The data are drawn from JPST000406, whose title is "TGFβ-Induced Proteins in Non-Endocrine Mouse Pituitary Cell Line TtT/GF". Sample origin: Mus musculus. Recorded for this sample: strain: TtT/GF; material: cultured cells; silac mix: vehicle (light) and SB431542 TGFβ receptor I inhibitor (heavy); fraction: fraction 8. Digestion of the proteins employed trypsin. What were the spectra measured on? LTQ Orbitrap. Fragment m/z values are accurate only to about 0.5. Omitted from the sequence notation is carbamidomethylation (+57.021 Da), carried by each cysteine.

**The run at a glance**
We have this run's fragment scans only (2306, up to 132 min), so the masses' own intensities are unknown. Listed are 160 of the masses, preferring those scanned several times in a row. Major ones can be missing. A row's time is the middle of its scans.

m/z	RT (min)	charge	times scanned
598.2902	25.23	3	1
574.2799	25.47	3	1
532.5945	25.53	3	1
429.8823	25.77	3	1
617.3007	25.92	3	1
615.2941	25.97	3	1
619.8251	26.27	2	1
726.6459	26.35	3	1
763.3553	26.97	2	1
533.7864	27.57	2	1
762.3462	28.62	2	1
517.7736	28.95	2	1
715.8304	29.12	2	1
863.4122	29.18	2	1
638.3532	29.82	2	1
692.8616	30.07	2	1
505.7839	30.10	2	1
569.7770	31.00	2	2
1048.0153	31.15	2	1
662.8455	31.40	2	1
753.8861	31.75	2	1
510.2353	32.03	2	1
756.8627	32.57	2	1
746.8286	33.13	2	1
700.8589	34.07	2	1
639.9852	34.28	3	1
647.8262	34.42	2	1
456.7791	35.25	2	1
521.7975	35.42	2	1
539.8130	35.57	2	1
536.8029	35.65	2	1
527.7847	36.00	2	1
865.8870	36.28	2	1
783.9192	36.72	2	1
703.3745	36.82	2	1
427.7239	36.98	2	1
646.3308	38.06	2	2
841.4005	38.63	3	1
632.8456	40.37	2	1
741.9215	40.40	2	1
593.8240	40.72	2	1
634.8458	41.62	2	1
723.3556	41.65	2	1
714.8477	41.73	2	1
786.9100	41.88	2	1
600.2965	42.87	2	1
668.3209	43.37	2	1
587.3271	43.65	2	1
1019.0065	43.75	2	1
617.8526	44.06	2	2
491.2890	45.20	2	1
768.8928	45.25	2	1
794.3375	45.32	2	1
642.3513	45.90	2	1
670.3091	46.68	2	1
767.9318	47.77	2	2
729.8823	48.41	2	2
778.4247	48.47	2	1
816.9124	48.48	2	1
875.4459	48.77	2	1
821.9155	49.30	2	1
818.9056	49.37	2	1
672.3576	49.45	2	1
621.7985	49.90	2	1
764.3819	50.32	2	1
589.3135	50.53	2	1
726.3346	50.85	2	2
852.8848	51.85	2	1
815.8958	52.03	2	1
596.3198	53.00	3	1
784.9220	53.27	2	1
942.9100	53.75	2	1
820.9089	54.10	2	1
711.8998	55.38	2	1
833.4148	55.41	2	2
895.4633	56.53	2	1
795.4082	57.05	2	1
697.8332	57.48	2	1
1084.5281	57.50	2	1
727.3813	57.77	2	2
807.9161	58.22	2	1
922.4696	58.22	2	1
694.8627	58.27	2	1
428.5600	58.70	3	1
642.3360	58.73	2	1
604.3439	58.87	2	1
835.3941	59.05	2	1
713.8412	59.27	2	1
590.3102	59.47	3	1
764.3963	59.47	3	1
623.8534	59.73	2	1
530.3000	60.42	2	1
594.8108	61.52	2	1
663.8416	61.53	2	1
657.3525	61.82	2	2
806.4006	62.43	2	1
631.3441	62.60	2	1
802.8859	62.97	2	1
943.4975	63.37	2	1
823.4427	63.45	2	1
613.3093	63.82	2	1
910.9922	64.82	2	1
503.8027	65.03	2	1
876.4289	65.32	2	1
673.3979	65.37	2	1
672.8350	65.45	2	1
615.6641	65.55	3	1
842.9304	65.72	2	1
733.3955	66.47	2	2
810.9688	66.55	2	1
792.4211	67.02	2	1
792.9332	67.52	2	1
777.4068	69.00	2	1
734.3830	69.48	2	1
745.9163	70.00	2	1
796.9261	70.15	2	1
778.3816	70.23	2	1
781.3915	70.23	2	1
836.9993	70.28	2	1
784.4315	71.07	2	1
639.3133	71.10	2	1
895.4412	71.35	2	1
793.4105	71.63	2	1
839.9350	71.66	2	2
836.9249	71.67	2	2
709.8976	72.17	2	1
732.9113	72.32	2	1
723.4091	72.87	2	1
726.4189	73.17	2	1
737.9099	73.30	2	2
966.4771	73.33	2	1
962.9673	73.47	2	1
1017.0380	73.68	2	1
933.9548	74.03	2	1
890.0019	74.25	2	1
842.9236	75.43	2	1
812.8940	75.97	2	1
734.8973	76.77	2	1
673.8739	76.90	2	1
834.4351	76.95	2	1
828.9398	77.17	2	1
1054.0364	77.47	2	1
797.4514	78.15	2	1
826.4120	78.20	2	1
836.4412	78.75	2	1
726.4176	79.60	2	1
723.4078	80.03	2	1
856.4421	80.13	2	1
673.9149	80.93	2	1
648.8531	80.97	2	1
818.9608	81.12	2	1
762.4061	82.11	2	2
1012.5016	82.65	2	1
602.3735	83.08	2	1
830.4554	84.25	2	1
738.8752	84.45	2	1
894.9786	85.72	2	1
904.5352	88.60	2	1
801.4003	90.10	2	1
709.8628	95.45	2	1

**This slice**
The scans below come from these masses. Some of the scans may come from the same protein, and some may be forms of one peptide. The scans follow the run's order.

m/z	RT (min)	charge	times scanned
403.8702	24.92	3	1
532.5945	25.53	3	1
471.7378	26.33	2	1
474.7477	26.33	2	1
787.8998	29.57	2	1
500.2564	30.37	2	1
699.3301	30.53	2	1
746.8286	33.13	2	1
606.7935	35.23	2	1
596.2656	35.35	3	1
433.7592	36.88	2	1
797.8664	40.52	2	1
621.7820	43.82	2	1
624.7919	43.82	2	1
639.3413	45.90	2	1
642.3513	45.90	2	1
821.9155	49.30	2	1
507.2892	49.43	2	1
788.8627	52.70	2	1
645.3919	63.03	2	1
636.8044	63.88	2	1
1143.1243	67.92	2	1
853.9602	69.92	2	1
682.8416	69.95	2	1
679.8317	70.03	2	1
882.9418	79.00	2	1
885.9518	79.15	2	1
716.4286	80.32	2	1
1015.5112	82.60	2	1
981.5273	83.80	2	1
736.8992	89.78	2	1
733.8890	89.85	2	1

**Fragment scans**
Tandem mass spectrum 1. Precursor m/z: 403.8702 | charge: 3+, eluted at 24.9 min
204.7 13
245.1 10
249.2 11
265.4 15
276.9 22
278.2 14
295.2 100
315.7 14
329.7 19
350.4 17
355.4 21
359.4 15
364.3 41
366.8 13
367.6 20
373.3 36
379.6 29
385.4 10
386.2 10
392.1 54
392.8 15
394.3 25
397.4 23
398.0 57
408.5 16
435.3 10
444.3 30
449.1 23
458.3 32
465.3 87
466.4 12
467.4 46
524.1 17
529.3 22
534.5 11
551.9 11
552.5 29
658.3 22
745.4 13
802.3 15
Match: YLHDESGLNR(+6)
Match probability: 0.99
Close rivals: none found
Fragment matches:
mz,ion
204.7,y3^2
249.2,a2
265.4,b4^2
276.9,y5^2
278.2,y2-NH3
295.2,y2
329.7,b5^2
364.3,b6-H2O^2
373.3,b6^2
392.8,b7-H2O^2
398.0,precursor-H2O^3
458.3,b8^2
465.3,y4
466.4,y4+i
467.4,y8^2
524.1,y9^2
529.3,b4
658.3,b5
745.4,b6
802.3,b7

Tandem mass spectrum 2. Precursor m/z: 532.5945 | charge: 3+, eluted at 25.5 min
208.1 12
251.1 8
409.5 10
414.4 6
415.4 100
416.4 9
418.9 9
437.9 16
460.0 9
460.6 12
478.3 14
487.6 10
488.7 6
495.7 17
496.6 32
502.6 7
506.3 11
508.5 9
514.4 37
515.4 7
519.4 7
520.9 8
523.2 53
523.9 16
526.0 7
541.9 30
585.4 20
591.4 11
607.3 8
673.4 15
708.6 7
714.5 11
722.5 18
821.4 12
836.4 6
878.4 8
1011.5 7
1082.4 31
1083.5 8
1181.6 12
Match: HLVQEDCEAVPHR(+6)
Match probability: 0.99
Close rivals: none found
Fragment matches:
mz,ion
251.1,b2
415.4,y3
416.4,y3+i
437.9,y7^2
478.3,b4
495.7,y8^2
506.3,b8^2
514.4,y4
515.4,y4+i
541.9,b9^2
585.4,y5
591.4,b10^2
607.3,b5
673.4,y11^2
708.6,b12^2
714.5,y6
722.5,b6
1011.5,b8
1082.4,b9
1083.5,b9+i
1181.6,b10

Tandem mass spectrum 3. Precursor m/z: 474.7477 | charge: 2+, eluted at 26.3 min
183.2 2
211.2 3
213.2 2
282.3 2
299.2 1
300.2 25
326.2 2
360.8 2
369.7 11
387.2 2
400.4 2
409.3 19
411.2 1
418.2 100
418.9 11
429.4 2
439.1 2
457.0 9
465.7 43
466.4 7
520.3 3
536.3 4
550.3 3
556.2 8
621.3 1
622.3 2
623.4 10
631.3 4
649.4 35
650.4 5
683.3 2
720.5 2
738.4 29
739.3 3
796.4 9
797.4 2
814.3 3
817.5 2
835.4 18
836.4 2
Match: LPDGHEFK(+6)
Match probability: 0.99
Close rivals: none found
Fragment matches:
mz,ion
183.2,a2
211.2,b2
282.3,y2-H2O
300.2,y2
326.2,b3
369.7,y6^2
409.3,y7-H2O^2
418.2,y7^2
465.7,precursor-H2O^2
520.3,b5
623.4,y5
631.3,b6-H2O
649.4,b6
650.4,b6+i
738.4,y6
739.3,y6+i
796.4,b7
797.4,b7+i
817.5,y7-H2O
835.4,y7
836.4,y7+i

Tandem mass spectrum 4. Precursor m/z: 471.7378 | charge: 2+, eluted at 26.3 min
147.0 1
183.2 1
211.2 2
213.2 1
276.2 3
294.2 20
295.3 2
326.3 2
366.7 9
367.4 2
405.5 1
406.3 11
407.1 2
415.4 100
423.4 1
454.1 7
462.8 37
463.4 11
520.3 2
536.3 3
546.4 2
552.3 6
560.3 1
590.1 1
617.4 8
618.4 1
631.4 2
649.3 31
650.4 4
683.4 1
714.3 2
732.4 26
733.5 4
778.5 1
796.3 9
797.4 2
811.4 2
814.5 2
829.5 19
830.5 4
Against scan 3, the neutral mass is about 6.02 Da lighter. Recurring here: that scan's b3, b5, b6 and b7. Moved by the same mass, divided by the ion's charge: that scan's y2 to 294.2, y5 to 617.4, y6 to 732.4, y6^2 to 366.7, y7 to 829.5.
Match: LPDGHEFK
Match probability: 0.99
Close rivals: none found
Fragment matches:
mz,ion
276.2,y2-H2O
294.2,y2
326.3,b3
366.7,y6^2
406.3,y3-NH3 or y7-H2O^2
415.4,y7^2
462.8,precursor-H2O^2
520.3,b5
617.4,y5
618.4,y5+i
631.4,b6-H2O
649.3,b6
650.4,b6+i
732.4,y6
733.5,y6+i
796.3,b7
797.4,b7+i
829.5,y7
830.5,y7+i

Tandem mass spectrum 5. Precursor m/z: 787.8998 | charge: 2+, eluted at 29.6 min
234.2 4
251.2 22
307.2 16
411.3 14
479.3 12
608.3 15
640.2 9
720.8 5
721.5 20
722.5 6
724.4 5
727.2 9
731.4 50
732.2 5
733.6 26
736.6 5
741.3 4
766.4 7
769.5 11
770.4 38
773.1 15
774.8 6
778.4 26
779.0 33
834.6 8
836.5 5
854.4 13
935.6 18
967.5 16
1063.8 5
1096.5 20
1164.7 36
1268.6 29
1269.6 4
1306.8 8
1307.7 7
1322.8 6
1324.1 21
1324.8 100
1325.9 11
Match: IHCTQTLLEGDGPK(+6)
Match probability: 0.99
Close rivals: none found
Fragment matches:
mz,ion
234.2,b2-NH3
251.2,b2
307.2,y3
411.3,b3
479.3,y5
608.3,y6
640.2,b5
721.5,y7
722.5,y7+i
724.4,b6-NH3
731.4,y13^2
741.3,b6
779.0,precursor-H2O^2
834.6,y8
836.5,b7-H2O
854.4,b7
935.6,y9
967.5,b8
1063.8,y10
1096.5,b9
1164.7,y11
1268.6,b11
1269.6,b11+i
1306.8,y12-H2O
1324.8,y12
1325.9,y12+i

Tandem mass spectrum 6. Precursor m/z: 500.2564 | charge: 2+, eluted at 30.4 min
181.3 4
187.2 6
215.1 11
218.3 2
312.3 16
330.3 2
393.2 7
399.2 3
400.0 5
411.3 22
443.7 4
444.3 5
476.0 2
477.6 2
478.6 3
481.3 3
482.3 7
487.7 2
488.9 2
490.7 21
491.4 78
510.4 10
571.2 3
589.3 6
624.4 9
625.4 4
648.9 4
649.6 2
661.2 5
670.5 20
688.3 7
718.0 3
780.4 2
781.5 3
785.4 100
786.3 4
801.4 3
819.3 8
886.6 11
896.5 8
Match: LTDCVVMR(+6)
Match probability: 0.99
Close rivals: none found
Fragment matches:
mz,ion
181.3,y1
187.2,a2
215.1,b2
312.3,y2 or b3-H2O
330.3,b3
411.3,y3
491.4,precursor-H2O^2
510.4,y4
571.2,b5-H2O
589.3,b5
670.5,y5
688.3,b6
785.4,y6
786.3,y6+i
801.4,b7-H2O
819.3,b7
886.6,y7

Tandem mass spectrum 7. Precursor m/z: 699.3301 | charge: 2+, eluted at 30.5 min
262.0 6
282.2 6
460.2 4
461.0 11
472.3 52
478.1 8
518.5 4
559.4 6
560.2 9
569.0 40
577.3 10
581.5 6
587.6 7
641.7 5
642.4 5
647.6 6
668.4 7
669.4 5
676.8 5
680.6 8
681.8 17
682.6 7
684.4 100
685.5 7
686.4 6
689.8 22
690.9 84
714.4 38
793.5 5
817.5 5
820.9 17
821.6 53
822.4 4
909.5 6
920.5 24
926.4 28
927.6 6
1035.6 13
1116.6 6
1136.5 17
Match: NFTDVHPDYGAR(+6)
Match probability: 0.99
Close rivals: none found
Fragment matches:
mz,ion
262.0,b2
460.2,b4-H2O
461.0,y8^2
472.3,y4
478.1,b4
518.5,y9^2
559.4,b5-H2O
560.2,b5-NH3
569.0,y10^2
577.3,b5
587.6,y5
642.4,y11^2
684.4,y6
685.5,y6+i
714.4,b6
793.5,b7-H2O
821.6,y7
822.4,y7+i
909.5,b8-NH3
920.5,y8
926.4,b8
927.6,b8+i
1035.6,y9
1136.5,y10

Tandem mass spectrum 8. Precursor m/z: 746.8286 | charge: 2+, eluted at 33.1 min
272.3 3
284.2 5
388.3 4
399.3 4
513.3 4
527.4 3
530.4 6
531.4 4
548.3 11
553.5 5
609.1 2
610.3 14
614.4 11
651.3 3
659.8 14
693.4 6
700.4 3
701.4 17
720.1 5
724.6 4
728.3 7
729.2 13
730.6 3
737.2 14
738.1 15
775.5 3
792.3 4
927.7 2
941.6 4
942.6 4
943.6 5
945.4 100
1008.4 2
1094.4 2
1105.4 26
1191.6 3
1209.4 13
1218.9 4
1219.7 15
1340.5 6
Match: SSVNCPFSSQDMK(+6)
Match probability: 0.99
Close rivals: none found
Fragment matches:
mz,ion
284.2,y2
388.3,b4
399.3,y3
527.4,y4
530.4,b5-H2O
548.3,b5
553.5,y9^2
610.3,y10^2
614.4,y5
659.8,y11^2
701.4,y6
738.1,precursor-H2O^2
775.5,b7-NH3
792.3,b7
927.7,y8-H2O
945.4,y8
1094.4,b10
1105.4,y9
1191.6,b11-H2O
1209.4,b11
1219.7,y10
1340.5,b12

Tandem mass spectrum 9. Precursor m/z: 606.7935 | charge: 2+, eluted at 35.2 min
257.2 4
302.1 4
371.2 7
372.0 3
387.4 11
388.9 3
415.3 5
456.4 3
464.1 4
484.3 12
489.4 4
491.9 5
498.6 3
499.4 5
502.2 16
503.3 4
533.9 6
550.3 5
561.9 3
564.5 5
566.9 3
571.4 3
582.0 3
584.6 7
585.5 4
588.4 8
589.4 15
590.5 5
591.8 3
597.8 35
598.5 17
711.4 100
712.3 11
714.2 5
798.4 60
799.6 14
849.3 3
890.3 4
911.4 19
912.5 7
Match: LGMLSPDGTCR(+6)
Match probability: 0.99
Close rivals: none found
Fragment matches:
mz,ion
302.1,b3
387.4,a4
415.3,b4
456.4,y8^2
484.3,b5-H2O
499.4,y4
502.2,b5
503.3,b5+i
550.3,y10^2
571.4,a6
597.8,precursor-H2O^2
711.4,y6
712.3,y6+i
798.4,y7
799.6,y7+i
911.4,y8
912.5,y8+i

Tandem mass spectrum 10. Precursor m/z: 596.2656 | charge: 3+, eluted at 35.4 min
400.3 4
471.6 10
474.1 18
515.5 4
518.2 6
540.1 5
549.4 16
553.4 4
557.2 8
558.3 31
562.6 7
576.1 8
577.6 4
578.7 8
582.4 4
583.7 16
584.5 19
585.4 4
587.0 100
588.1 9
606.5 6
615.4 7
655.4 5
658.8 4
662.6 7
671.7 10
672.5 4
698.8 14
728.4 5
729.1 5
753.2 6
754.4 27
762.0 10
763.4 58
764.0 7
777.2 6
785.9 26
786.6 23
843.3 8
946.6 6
Match: TCEWIHDSSLSASCK(+6)
Match probability: 0.99
Close rivals: none found
Fragment matches:
mz,ion
471.6,y4
515.5,b8^2
549.4,y10^2 or a4
558.3,y5
577.6,b4
671.7,y6
763.4,y13^2

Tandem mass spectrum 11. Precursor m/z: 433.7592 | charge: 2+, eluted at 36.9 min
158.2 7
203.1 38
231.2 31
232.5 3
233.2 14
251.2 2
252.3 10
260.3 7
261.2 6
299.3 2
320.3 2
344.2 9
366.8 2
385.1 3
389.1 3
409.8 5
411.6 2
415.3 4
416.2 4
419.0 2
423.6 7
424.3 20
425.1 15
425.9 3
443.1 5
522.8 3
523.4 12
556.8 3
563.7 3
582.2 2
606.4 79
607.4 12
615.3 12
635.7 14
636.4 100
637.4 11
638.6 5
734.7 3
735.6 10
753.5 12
Match: MVLVGDVK(+6)
Match probability: 0.99
Close rivals: none found
Fragment matches:
mz,ion
203.1,a2
231.2,b2
252.3,y2
344.2,b3
415.3,a4
424.3,y4
523.4,y5
615.3,b6
636.4,y6
637.4,y6+i
735.6,y7

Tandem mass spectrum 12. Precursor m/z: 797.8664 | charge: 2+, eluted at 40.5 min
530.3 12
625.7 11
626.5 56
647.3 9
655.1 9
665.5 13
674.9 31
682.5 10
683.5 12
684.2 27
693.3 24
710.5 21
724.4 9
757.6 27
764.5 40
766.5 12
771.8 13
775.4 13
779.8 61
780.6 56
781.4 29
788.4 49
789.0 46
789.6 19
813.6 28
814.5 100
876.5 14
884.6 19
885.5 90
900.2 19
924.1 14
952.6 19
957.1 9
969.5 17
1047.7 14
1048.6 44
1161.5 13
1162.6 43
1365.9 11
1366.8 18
Match: VEGFNYAGMGNSTNK(+6)
Match probability: 0.99
Close rivals: none found
Fragment matches:
mz,ion
530.3,b5-NH3
626.5,y6
682.5,a6
684.2,y13^2
693.3,b6-NH3
710.5,b6
757.6,y7
789.0,precursor-H2O^2
814.5,y8
885.5,y9
952.6,b9-NH3
969.5,b9
1048.6,y10
1162.6,y11
1366.8,y13

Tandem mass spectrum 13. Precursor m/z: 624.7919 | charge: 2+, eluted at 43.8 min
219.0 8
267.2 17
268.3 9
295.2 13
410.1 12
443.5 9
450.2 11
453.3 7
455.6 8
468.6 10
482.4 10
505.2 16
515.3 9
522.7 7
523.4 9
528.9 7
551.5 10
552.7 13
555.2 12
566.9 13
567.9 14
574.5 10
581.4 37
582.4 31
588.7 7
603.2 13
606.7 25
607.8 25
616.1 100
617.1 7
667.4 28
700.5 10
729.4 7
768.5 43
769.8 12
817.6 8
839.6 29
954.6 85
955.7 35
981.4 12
Match: YMDAWNTVSR(+6)
Match probability: 0.99
Close rivals: none found
Fragment matches:
mz,ion
267.2,a2
295.2,b2
453.3,a4
582.4,y5
616.1,precursor-H2O^2
667.4,b5
768.5,y6
839.6,y7
954.6,y8
955.7,y8+i
981.4,b8

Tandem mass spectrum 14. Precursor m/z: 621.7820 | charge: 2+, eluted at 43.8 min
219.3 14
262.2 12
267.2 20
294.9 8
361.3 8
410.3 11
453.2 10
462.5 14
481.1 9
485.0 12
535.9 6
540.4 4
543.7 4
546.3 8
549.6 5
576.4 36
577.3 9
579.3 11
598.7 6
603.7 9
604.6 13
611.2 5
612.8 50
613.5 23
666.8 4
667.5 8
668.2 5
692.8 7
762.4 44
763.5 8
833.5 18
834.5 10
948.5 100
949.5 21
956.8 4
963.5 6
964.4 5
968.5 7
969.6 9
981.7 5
Relative to scan 13, the neutral mass is about 6.02 Da lighter. Shared peaks include scan 13's b5 and b8. Moved by the same mass: scan 13's y5 to 576.4, y6 to 762.4, y7 to 833.5, y8 to 948.5.
Match: YMDAWNTVSR
Match probability: 0.99
Close rivals: none found
Fragment matches:
mz,ion
262.2,y2
267.2,a2
361.3,y3
410.3,b3
462.5,y4
540.4,y9^2
576.4,y5
577.3,y5+i
612.8,precursor-H2O^2
667.5,b5
762.4,y6
763.5,y6+i
833.5,y7
834.5,y7+i
948.5,y8
949.5,y8+i
963.5,b8-H2O
981.7,b8

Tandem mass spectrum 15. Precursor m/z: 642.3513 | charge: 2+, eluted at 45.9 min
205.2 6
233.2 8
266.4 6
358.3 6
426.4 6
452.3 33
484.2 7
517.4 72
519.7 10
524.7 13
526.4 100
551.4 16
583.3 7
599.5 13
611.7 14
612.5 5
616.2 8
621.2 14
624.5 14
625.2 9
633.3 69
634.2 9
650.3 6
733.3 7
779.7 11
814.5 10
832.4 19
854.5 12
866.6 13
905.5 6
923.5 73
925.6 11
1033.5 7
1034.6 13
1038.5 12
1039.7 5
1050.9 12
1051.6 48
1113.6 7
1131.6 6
Match: TMQGSEVVSVLK(+6)
Match probability: 0.99
Close rivals: none found
Fragment matches:
mz,ion
205.2,a2
233.2,b2
266.4,y2
452.3,y4
517.4,y10-H2O^2
526.4,y10^2
551.4,y5
616.2,b6-H2O
633.3,precursor-H2O^2
650.3,y6
733.3,b7
779.7,y7
814.5,b8-H2O
832.4,b8
866.6,y8
905.5,y9-H2O
923.5,y9
1033.5,y10-H2O
1034.6,y10-NH3
1051.6,y10
1113.6,b11-H2O
1131.6,b11

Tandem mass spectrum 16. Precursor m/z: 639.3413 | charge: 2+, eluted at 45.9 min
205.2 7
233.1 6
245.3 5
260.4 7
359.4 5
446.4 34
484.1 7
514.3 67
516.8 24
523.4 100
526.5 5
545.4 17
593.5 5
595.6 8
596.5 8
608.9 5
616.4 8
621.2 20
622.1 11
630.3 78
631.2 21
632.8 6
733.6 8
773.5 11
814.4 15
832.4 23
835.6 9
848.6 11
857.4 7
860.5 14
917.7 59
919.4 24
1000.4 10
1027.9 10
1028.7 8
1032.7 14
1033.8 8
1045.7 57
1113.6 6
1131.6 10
Compared with scan 15, this peptide measures about 6.02 Da lighter. Shared peaks include scan 15's b2, b8 and b11. Moved by the same mass: scan 15's y2 to 260.4, y4 to 446.4, y5 to 545.4, y7 to 773.5, y8 to 860.5.
Match: TMQGSEVVSVLK
Match probability: 0.99
Close rivals: none found
Fragment matches:
mz,ion
205.2,a2
233.1,b2
260.4,y2
359.4,y3
446.4,y4
514.3,y10-H2O^2
523.4,y10^2
545.4,y5
630.3,precursor-H2O^2
773.5,y7
814.4,b8-H2O
832.4,b8
860.5,y8
917.7,y9
919.4,b9
1045.7,y10
1113.6,b11-H2O
1131.6,b11

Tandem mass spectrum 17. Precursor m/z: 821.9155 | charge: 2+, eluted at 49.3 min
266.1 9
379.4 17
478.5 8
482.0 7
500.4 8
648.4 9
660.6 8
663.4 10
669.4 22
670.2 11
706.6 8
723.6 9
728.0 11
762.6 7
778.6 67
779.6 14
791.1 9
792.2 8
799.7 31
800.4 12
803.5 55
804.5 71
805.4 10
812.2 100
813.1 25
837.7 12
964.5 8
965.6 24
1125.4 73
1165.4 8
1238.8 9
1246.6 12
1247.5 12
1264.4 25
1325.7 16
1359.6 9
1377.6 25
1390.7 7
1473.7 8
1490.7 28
Match: TSESLCQNNMVILK(+6)
Match probability: 0.99
Close rivals: none found
Fragment matches:
mz,ion
266.1,y2
379.4,y3
478.5,y4
500.4,b5-H2O
663.4,y11^2
706.6,y6-NH3
723.6,y6
728.0,y12^2
762.6,y13-H2O^2
837.7,y7
965.6,y8
1125.4,y9
1165.4,b10
1238.8,y10
1246.6,b11-H2O
1247.5,b11-NH3
1264.4,b11
1325.7,y11
1359.6,b12-H2O
1377.6,b12
1473.7,b13-NH3
1490.7,b13

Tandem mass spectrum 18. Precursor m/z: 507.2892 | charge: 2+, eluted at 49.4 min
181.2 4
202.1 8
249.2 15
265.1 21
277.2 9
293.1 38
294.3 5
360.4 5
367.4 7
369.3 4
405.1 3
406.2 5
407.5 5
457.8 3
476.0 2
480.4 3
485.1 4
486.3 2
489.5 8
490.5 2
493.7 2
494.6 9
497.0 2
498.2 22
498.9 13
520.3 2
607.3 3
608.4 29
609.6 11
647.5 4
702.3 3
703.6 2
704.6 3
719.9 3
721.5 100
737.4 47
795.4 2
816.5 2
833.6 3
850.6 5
Match: YEINSLIR(+6)
Match probability: 0.99
Close rivals: none found
Fragment matches:
mz,ion
181.2,y1
265.1,a2
277.2,y2-NH3
293.1,b2
294.3,y2
406.2,b3
407.5,y3
498.2,precursor-H2O^2
520.3,b4
607.3,b5
608.4,y5
609.6,y5+i
721.5,y6
816.5,b7-NH3
850.6,y7

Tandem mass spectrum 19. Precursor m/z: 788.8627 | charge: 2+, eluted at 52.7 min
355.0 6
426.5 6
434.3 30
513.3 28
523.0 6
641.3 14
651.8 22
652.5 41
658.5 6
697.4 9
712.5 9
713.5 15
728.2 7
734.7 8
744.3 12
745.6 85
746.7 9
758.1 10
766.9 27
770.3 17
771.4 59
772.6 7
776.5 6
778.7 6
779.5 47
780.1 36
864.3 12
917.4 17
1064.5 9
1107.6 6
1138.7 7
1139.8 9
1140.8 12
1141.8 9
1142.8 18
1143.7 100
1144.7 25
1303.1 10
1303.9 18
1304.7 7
Match: CLCPEGFSLSSTGR(+6)
Match probability: 0.85
Close rivals: something unlisted - 0.15
Fragment matches:
mz,ion
426.5,y4
434.3,b3
513.3,y5 or b4-H2O
652.5,y12^2
713.5,y7
779.5,precursor-H2O^2
864.3,b7
917.4,y9
1064.5,b9
1143.7,y11
1144.7,y11+i
1303.9,y12

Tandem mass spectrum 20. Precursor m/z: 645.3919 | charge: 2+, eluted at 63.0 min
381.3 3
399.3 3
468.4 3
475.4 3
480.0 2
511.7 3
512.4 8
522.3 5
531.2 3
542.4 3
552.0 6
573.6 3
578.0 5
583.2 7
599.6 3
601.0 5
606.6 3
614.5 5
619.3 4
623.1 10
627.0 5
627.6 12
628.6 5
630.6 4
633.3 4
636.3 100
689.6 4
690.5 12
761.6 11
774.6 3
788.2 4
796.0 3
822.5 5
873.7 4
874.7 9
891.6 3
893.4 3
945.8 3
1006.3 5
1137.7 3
Match: QSTVLAPVIDLK(+6)
Match probability: 0.99
Close rivals: none found
Fragment matches:
mz,ion
381.3,y3
399.3,b4-NH3
512.4,b5-NH3
636.3,precursor-H2O^2
690.5,y6
761.6,y7
874.7,y8
891.6,b9-H2O
1137.7,b11

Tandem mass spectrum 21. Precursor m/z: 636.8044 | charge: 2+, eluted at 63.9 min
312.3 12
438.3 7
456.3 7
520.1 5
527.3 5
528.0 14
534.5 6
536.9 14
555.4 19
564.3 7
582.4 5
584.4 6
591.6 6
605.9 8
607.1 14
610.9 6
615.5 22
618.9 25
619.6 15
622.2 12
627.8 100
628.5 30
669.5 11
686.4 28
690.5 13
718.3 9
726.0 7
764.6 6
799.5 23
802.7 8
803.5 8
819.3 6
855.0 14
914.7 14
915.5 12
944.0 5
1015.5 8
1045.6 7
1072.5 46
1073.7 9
Match: SLGTDLMNEMR(+6)
Match probability: 0.99
Close rivals: none found
Fragment matches:
mz,ion
312.3,y2
456.3,b5-H2O
528.0,y9-H2O^2
536.9,y9^2
555.4,y4
584.4,y10-H2O^2
627.8,precursor-H2O^2
686.4,y5
718.3,b7
799.5,y6
914.7,y7
1015.5,y8
1072.5,y9
1073.7,y9+i

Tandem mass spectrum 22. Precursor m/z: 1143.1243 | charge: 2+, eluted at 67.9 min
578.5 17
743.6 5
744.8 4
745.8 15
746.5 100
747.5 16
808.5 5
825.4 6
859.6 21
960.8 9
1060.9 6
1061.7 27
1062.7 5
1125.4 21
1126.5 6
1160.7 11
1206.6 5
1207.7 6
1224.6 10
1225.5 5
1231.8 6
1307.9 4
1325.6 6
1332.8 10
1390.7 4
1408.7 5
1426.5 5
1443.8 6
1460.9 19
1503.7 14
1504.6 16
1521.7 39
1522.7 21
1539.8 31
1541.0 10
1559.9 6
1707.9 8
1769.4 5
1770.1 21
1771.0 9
Match: NGESQPLVQTAVTTIPAPTNLK(+6)
Match probability: 0.99
Close rivals: none found
Fragment matches:
mz,ion
578.5,y5
746.5,y7
747.5,y7+i
808.5,b8-NH3
825.4,b8
859.6,y8
960.8,y9
1061.7,y10
1062.7,y10+i
1160.7,y11
1206.6,b12-H2O
1207.7,b12-NH3
1224.6,b12
1225.5,b12+i
1231.8,y12
1325.6,b13
1332.8,y13
1408.7,b14-H2O
1443.8,y14-NH3
1460.9,y14
1521.7,b15-H2O
1522.7,b15-H2O+i
1539.8,b15
1541.0,b15+i
1559.9,y15
1707.9,b17
1770.1,y17
1771.0,y17+i

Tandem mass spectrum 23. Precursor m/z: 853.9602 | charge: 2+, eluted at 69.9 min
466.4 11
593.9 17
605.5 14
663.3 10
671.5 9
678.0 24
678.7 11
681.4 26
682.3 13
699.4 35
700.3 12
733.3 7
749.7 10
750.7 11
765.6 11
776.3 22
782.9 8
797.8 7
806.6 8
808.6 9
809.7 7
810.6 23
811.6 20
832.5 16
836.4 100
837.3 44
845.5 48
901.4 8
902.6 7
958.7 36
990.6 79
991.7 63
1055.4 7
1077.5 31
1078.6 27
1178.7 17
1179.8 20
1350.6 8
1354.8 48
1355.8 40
Match: AATITATSPGALWGLDR(+6)
Match probability: 0.99
Close rivals: none found
Fragment matches:
mz,ion
466.4,y4
699.4,b8-H2O
700.3,b8-H2O+i
765.6,y6
782.9,y15^2
836.4,y7
837.3,y7+i
990.6,y9
991.7,y9+i
1055.4,b12
1077.5,y10
1178.7,y11
1350.6,y13

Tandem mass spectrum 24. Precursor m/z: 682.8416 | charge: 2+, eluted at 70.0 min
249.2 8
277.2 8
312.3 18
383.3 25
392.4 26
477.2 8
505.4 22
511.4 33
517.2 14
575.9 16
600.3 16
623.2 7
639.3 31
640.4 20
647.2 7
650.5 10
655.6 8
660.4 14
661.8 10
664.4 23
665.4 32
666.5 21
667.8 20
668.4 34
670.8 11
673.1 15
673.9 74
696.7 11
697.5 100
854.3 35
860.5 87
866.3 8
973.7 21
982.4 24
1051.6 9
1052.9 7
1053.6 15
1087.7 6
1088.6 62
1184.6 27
Match: LYDLYWQAMR(+6)
Match probability: 0.99
Close rivals: none found
Fragment matches:
mz,ion
249.2,a2
277.2,b2
312.3,y2
383.3,y3
392.4,b3
505.4,b4
511.4,y4
650.5,b5-H2O
668.4,b5
673.9,precursor-H2O^2
697.5,y5
860.5,y6
973.7,y7
1053.6,b8
1088.6,y8
1184.6,b9

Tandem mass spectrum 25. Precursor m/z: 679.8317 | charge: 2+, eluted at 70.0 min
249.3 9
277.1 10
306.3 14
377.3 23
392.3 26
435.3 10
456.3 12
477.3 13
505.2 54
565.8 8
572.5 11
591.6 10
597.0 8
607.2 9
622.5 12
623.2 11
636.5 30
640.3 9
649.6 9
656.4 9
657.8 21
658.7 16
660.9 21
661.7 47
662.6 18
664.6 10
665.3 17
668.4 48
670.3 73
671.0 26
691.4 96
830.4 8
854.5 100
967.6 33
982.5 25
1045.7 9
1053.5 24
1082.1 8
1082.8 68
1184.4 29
Compared with scan 24, the neutral mass is about 6.02 Da lighter. Shared peaks include that scan's b2, b3, b5, b8 and b9. Shifted by that mass: that scan's y2 to 306.3, y3 to 377.3, y5 to 691.4, y6 to 854.5, y7 to 967.6.
Match: LYDLYWQAMR
Match probability: 0.99
Close rivals: none found
Fragment matches:
mz,ion
249.3,a2
277.1,b2
306.3,y2
377.3,y3
392.3,b3
477.3,a4
505.2,y4 or b4
668.4,b5
670.3,precursor-H2O^2
691.4,y5
854.5,y6
967.6,y7
982.5,b7
1053.5,b8
1082.8,y8
1184.4,b9

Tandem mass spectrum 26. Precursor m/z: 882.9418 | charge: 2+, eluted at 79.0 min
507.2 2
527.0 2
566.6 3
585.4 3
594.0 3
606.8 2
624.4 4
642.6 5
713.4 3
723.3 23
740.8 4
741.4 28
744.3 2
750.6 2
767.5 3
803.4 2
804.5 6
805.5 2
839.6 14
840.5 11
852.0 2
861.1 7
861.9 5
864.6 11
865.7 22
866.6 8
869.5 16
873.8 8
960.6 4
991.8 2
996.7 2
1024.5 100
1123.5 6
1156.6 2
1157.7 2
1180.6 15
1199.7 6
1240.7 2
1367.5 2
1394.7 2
Match: AAVETLGVPCFLGGMSR
Match probability: 0.90
Close rivals: none found
Fragment matches:
mz,ion
507.2,y5
585.4,b6
624.4,b7-H2O
713.4,a8
723.3,b8-H2O
741.4,b8
767.5,y7
1024.5,y9
1123.5,y10
1180.6,y11
1240.7,b12-H2O

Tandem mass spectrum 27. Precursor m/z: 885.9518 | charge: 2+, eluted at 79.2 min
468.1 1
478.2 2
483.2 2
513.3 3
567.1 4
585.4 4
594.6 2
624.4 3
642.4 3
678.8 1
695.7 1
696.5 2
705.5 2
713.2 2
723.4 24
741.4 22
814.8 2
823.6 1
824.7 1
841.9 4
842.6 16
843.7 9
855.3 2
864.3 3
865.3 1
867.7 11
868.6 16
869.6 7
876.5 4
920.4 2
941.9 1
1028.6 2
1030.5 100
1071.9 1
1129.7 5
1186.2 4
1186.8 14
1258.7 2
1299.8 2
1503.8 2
Against scan 26, this peptide measures about 6.02 Da heavier. The peaks in common include that scan's b6 and b8. Shifted by that mass: scan 26's y5 to 513.3, y9 to 1030.5, y10 to 1129.7, y11 to 1186.8.
Match: AAVETLGVPCFLGGMSR(+6)
Match probability: 0.90
Close rivals: none found
Fragment matches:
mz,ion
513.3,y5
567.1,b6-H2O
585.4,b6
624.4,b7-H2O
642.4,b7
723.4,b8-H2O
741.4,b8
1030.5,y9
1129.7,y10
1186.8,y11
1258.7,b12
1503.8,b15

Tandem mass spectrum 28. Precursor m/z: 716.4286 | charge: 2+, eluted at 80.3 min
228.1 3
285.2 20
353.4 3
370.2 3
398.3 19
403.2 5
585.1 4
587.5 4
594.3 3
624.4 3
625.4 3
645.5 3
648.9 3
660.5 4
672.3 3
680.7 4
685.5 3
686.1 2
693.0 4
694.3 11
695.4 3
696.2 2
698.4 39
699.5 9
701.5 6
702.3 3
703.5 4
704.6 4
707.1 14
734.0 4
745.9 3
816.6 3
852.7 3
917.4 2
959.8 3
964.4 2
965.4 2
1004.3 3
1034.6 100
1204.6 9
Match: NLGIPVITVLGDSK(+6)
Match probability: 0.50
Close rivals: something unlisted - 0.50
Fragment matches:
mz,ion
228.1,b2
285.2,b3
370.2,a4
398.3,b4
594.3,b6
624.4,y6
1034.6,y10
1204.6,y12

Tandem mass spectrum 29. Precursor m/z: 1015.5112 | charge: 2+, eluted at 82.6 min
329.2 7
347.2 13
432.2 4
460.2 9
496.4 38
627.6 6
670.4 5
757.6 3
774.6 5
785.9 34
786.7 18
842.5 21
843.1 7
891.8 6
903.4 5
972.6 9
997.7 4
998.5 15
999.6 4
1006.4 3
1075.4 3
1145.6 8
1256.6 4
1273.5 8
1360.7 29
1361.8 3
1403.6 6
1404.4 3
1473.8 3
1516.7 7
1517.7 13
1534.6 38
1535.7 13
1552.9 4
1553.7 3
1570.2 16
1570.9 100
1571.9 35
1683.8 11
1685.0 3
Match: CSVLPLSQNQEFMPFVK(+6)
Match probability: 0.99
Close rivals: none found
Fragment matches:
mz,ion
329.2,b3-H2O
347.2,b3
432.2,a4
460.2,b4
496.4,y4
627.6,y5
670.4,b6
774.6,y6
785.9,y13^2
842.5,y14^2
903.4,y7
1006.4,precursor-H2O^2
1145.6,y9
1273.5,y10
1360.7,y11
1361.8,y11+i
1403.6,b12
1404.4,b12+i
1473.8,y12
1516.7,b13-H2O
1517.7,b13-NH3
1534.6,b13
1535.7,b13+i
1552.9,y13-H2O
1553.7,y13-H2O+i
1570.9,y13
1571.9,y13+i
1683.8,y14

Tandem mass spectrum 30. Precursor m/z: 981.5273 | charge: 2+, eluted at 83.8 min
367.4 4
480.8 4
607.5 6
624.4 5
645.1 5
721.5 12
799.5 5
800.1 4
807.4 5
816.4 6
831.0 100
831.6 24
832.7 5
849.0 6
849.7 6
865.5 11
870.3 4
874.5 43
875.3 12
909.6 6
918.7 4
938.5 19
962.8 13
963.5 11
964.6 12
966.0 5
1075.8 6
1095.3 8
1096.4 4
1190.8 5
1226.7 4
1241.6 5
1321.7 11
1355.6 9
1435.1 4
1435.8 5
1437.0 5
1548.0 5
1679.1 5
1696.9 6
Match: TISPQNMDILQNPLMIK(+6)
Match probability: 0.99
Close rivals: none found
Fragment matches:
mz,ion
607.5,y5
624.4,b6-NH3
721.5,y6
831.0,y14^2
831.6,y7-H2O
849.7,y7
865.5,y15-H2O^2
870.3,b8-NH3
874.5,y15^2
962.8,y8
1075.8,y9
1190.8,y10
1241.6,b11
1321.7,y11
1355.6,b12
1548.0,b14-H2O
1679.1,b15-H2O
1696.9,b15

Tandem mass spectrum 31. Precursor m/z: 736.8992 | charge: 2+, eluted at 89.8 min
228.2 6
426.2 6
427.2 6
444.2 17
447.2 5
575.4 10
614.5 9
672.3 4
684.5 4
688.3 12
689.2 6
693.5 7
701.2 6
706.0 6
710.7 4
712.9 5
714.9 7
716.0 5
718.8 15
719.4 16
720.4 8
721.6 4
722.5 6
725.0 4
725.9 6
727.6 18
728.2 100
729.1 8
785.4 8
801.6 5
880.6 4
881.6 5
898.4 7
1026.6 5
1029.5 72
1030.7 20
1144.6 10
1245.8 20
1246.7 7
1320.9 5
Match: LNTDPMLLQFFK(+6)
Match probability: 0.99
Close rivals: none found
Fragment matches:
mz,ion
228.2,b2
426.2,b4-H2O
427.2,b4-NH3
444.2,b4
447.2,y3
575.4,y4
614.5,y10-H2O^2
672.3,b6
688.3,y5
689.2,y5+i
728.2,precursor-H2O^2
785.4,b7
880.6,b8-H2O
898.4,b8
1026.6,b9
1029.5,y8
1030.7,y8+i
1144.6,y9
1245.8,y10
1246.7,y10+i

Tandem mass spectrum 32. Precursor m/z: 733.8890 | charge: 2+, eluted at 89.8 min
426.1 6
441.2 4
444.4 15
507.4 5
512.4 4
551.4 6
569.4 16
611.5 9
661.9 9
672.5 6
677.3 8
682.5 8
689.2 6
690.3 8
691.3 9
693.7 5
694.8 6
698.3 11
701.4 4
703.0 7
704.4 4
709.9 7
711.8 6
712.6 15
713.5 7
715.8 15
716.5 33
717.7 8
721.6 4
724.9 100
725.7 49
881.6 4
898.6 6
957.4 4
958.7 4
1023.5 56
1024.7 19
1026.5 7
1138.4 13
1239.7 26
Compared with scan 31, this peptide measures about 6.02 Da lighter. Shared peaks include that scan's b4, b6, b8 and b9. Shifted by that mass: that scan's y3 to 441.2, y4 to 569.4, y5 to 682.5, y8 to 1023.5, y10 to 1239.7.
Match: LNTDPMLLQFFK
Match probability: 0.99
Close rivals: none found
Fragment matches:
mz,ion
441.2,y3
444.4,b4
512.4,y8^2
551.4,y4-H2O
569.4,y4
611.5,y10-H2O^2
672.5,b6
682.5,y5
724.9,precursor-H2O^2
881.6,b8-NH3
898.6,b8
1023.5,y8
1026.5,b9
1239.7,y10

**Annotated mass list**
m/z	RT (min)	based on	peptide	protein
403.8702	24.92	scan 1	YLHDESGLNR(+6)	Septin2
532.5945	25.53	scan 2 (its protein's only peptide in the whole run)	HLVQEDCEAVPHR(+6)	Prmt7 (rests on one peptide)
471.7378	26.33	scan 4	LPDGHEFK	Lgals1
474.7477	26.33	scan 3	LPDGHEFK(+6)	Lgals1
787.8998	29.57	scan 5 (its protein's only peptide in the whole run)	IHCTQTLLEGDGPK(+6)	Crabp1 (rests on one peptide)
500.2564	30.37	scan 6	LTDCVVMR(+6)	Hnrnpa1 (or a close relative)
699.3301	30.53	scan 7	NFTDVHPDYGAR(+6)	Cat
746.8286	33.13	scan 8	SSVNCPFSSQDMK(+6)	Dhx9
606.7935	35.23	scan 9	LGMLSPDGTCR(+6)	Fasn
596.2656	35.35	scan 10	TCEWIHDSSLSASCK(+6)	Psap
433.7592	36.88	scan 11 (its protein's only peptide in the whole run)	MVLVGDVK(+6)	Prps1 (or a close relative) (rests on one peptide)
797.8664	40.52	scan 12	VEGFNYAGMGNSTNK(+6)	Dhx9
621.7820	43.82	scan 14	YMDAWNTVSR	Timm13
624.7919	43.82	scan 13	YMDAWNTVSR(+6)	Timm13
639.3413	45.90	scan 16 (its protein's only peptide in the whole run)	TMQGSEVVSVLK	Pdcd6ip (rests on one peptide)
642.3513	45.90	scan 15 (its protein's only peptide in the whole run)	TMQGSEVVSVLK(+6)	Pdcd6ip (rests on one peptide)
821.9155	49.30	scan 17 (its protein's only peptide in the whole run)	TSESLCQNNMVILK(+6)	Xpo1 (rests on one peptide)
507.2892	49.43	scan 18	YEINSLIR(+6)	Vcan
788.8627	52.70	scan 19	CLCPEGFSLSSTGR(+6)	Fbn1
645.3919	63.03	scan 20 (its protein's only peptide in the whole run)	QSTVLAPVIDLK(+6)	Rbm17 (rests on one peptide)
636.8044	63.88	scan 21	SLGTDLMNEMR(+6)	Itgb1
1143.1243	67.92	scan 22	NGESQPLVQTAVTTIPAPTNLK(+6)	a variant or close relative of Fn1
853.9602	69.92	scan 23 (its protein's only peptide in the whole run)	AATITATSPGALWGLDR(+6)	Prkar2b (rests on one peptide)
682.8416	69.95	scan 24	LYDLYWQAMR(+6)	Mybbp1a
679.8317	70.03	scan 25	LYDLYWQAMR	Mybbp1a
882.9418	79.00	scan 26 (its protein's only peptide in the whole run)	AAVETLGVPCFLGGMSR	Ilvbl (rests on one peptide)
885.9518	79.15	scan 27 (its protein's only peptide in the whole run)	AAVETLGVPCFLGGMSR(+6)	Ilvbl (rests on one peptide)
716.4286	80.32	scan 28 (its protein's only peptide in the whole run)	NLGIPVITVLGDSK(+6) (uncertain)	Ckap5, if the peptide is right (rests on one peptide)
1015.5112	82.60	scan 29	CSVLPLSQNQEFMPFVK(+6)	Gars1
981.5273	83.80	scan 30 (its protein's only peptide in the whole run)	TISPQNMDILQNPLMIK(+6)	Naga (rests on one peptide)
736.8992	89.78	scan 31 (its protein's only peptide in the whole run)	LNTDPMLLQFFK(+6)	Usp7 (rests on one peptide)
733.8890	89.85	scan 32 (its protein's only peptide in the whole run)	LNTDPMLLQFFK	Usp7 (rests on one peptide)

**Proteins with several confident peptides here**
- Scans 8 and 12: 2 peptides of ATP-dependent RNA helicase A (Dhx9, O70133). These scans cover residues 40-54 and 1027-1039 of its 1380 residues.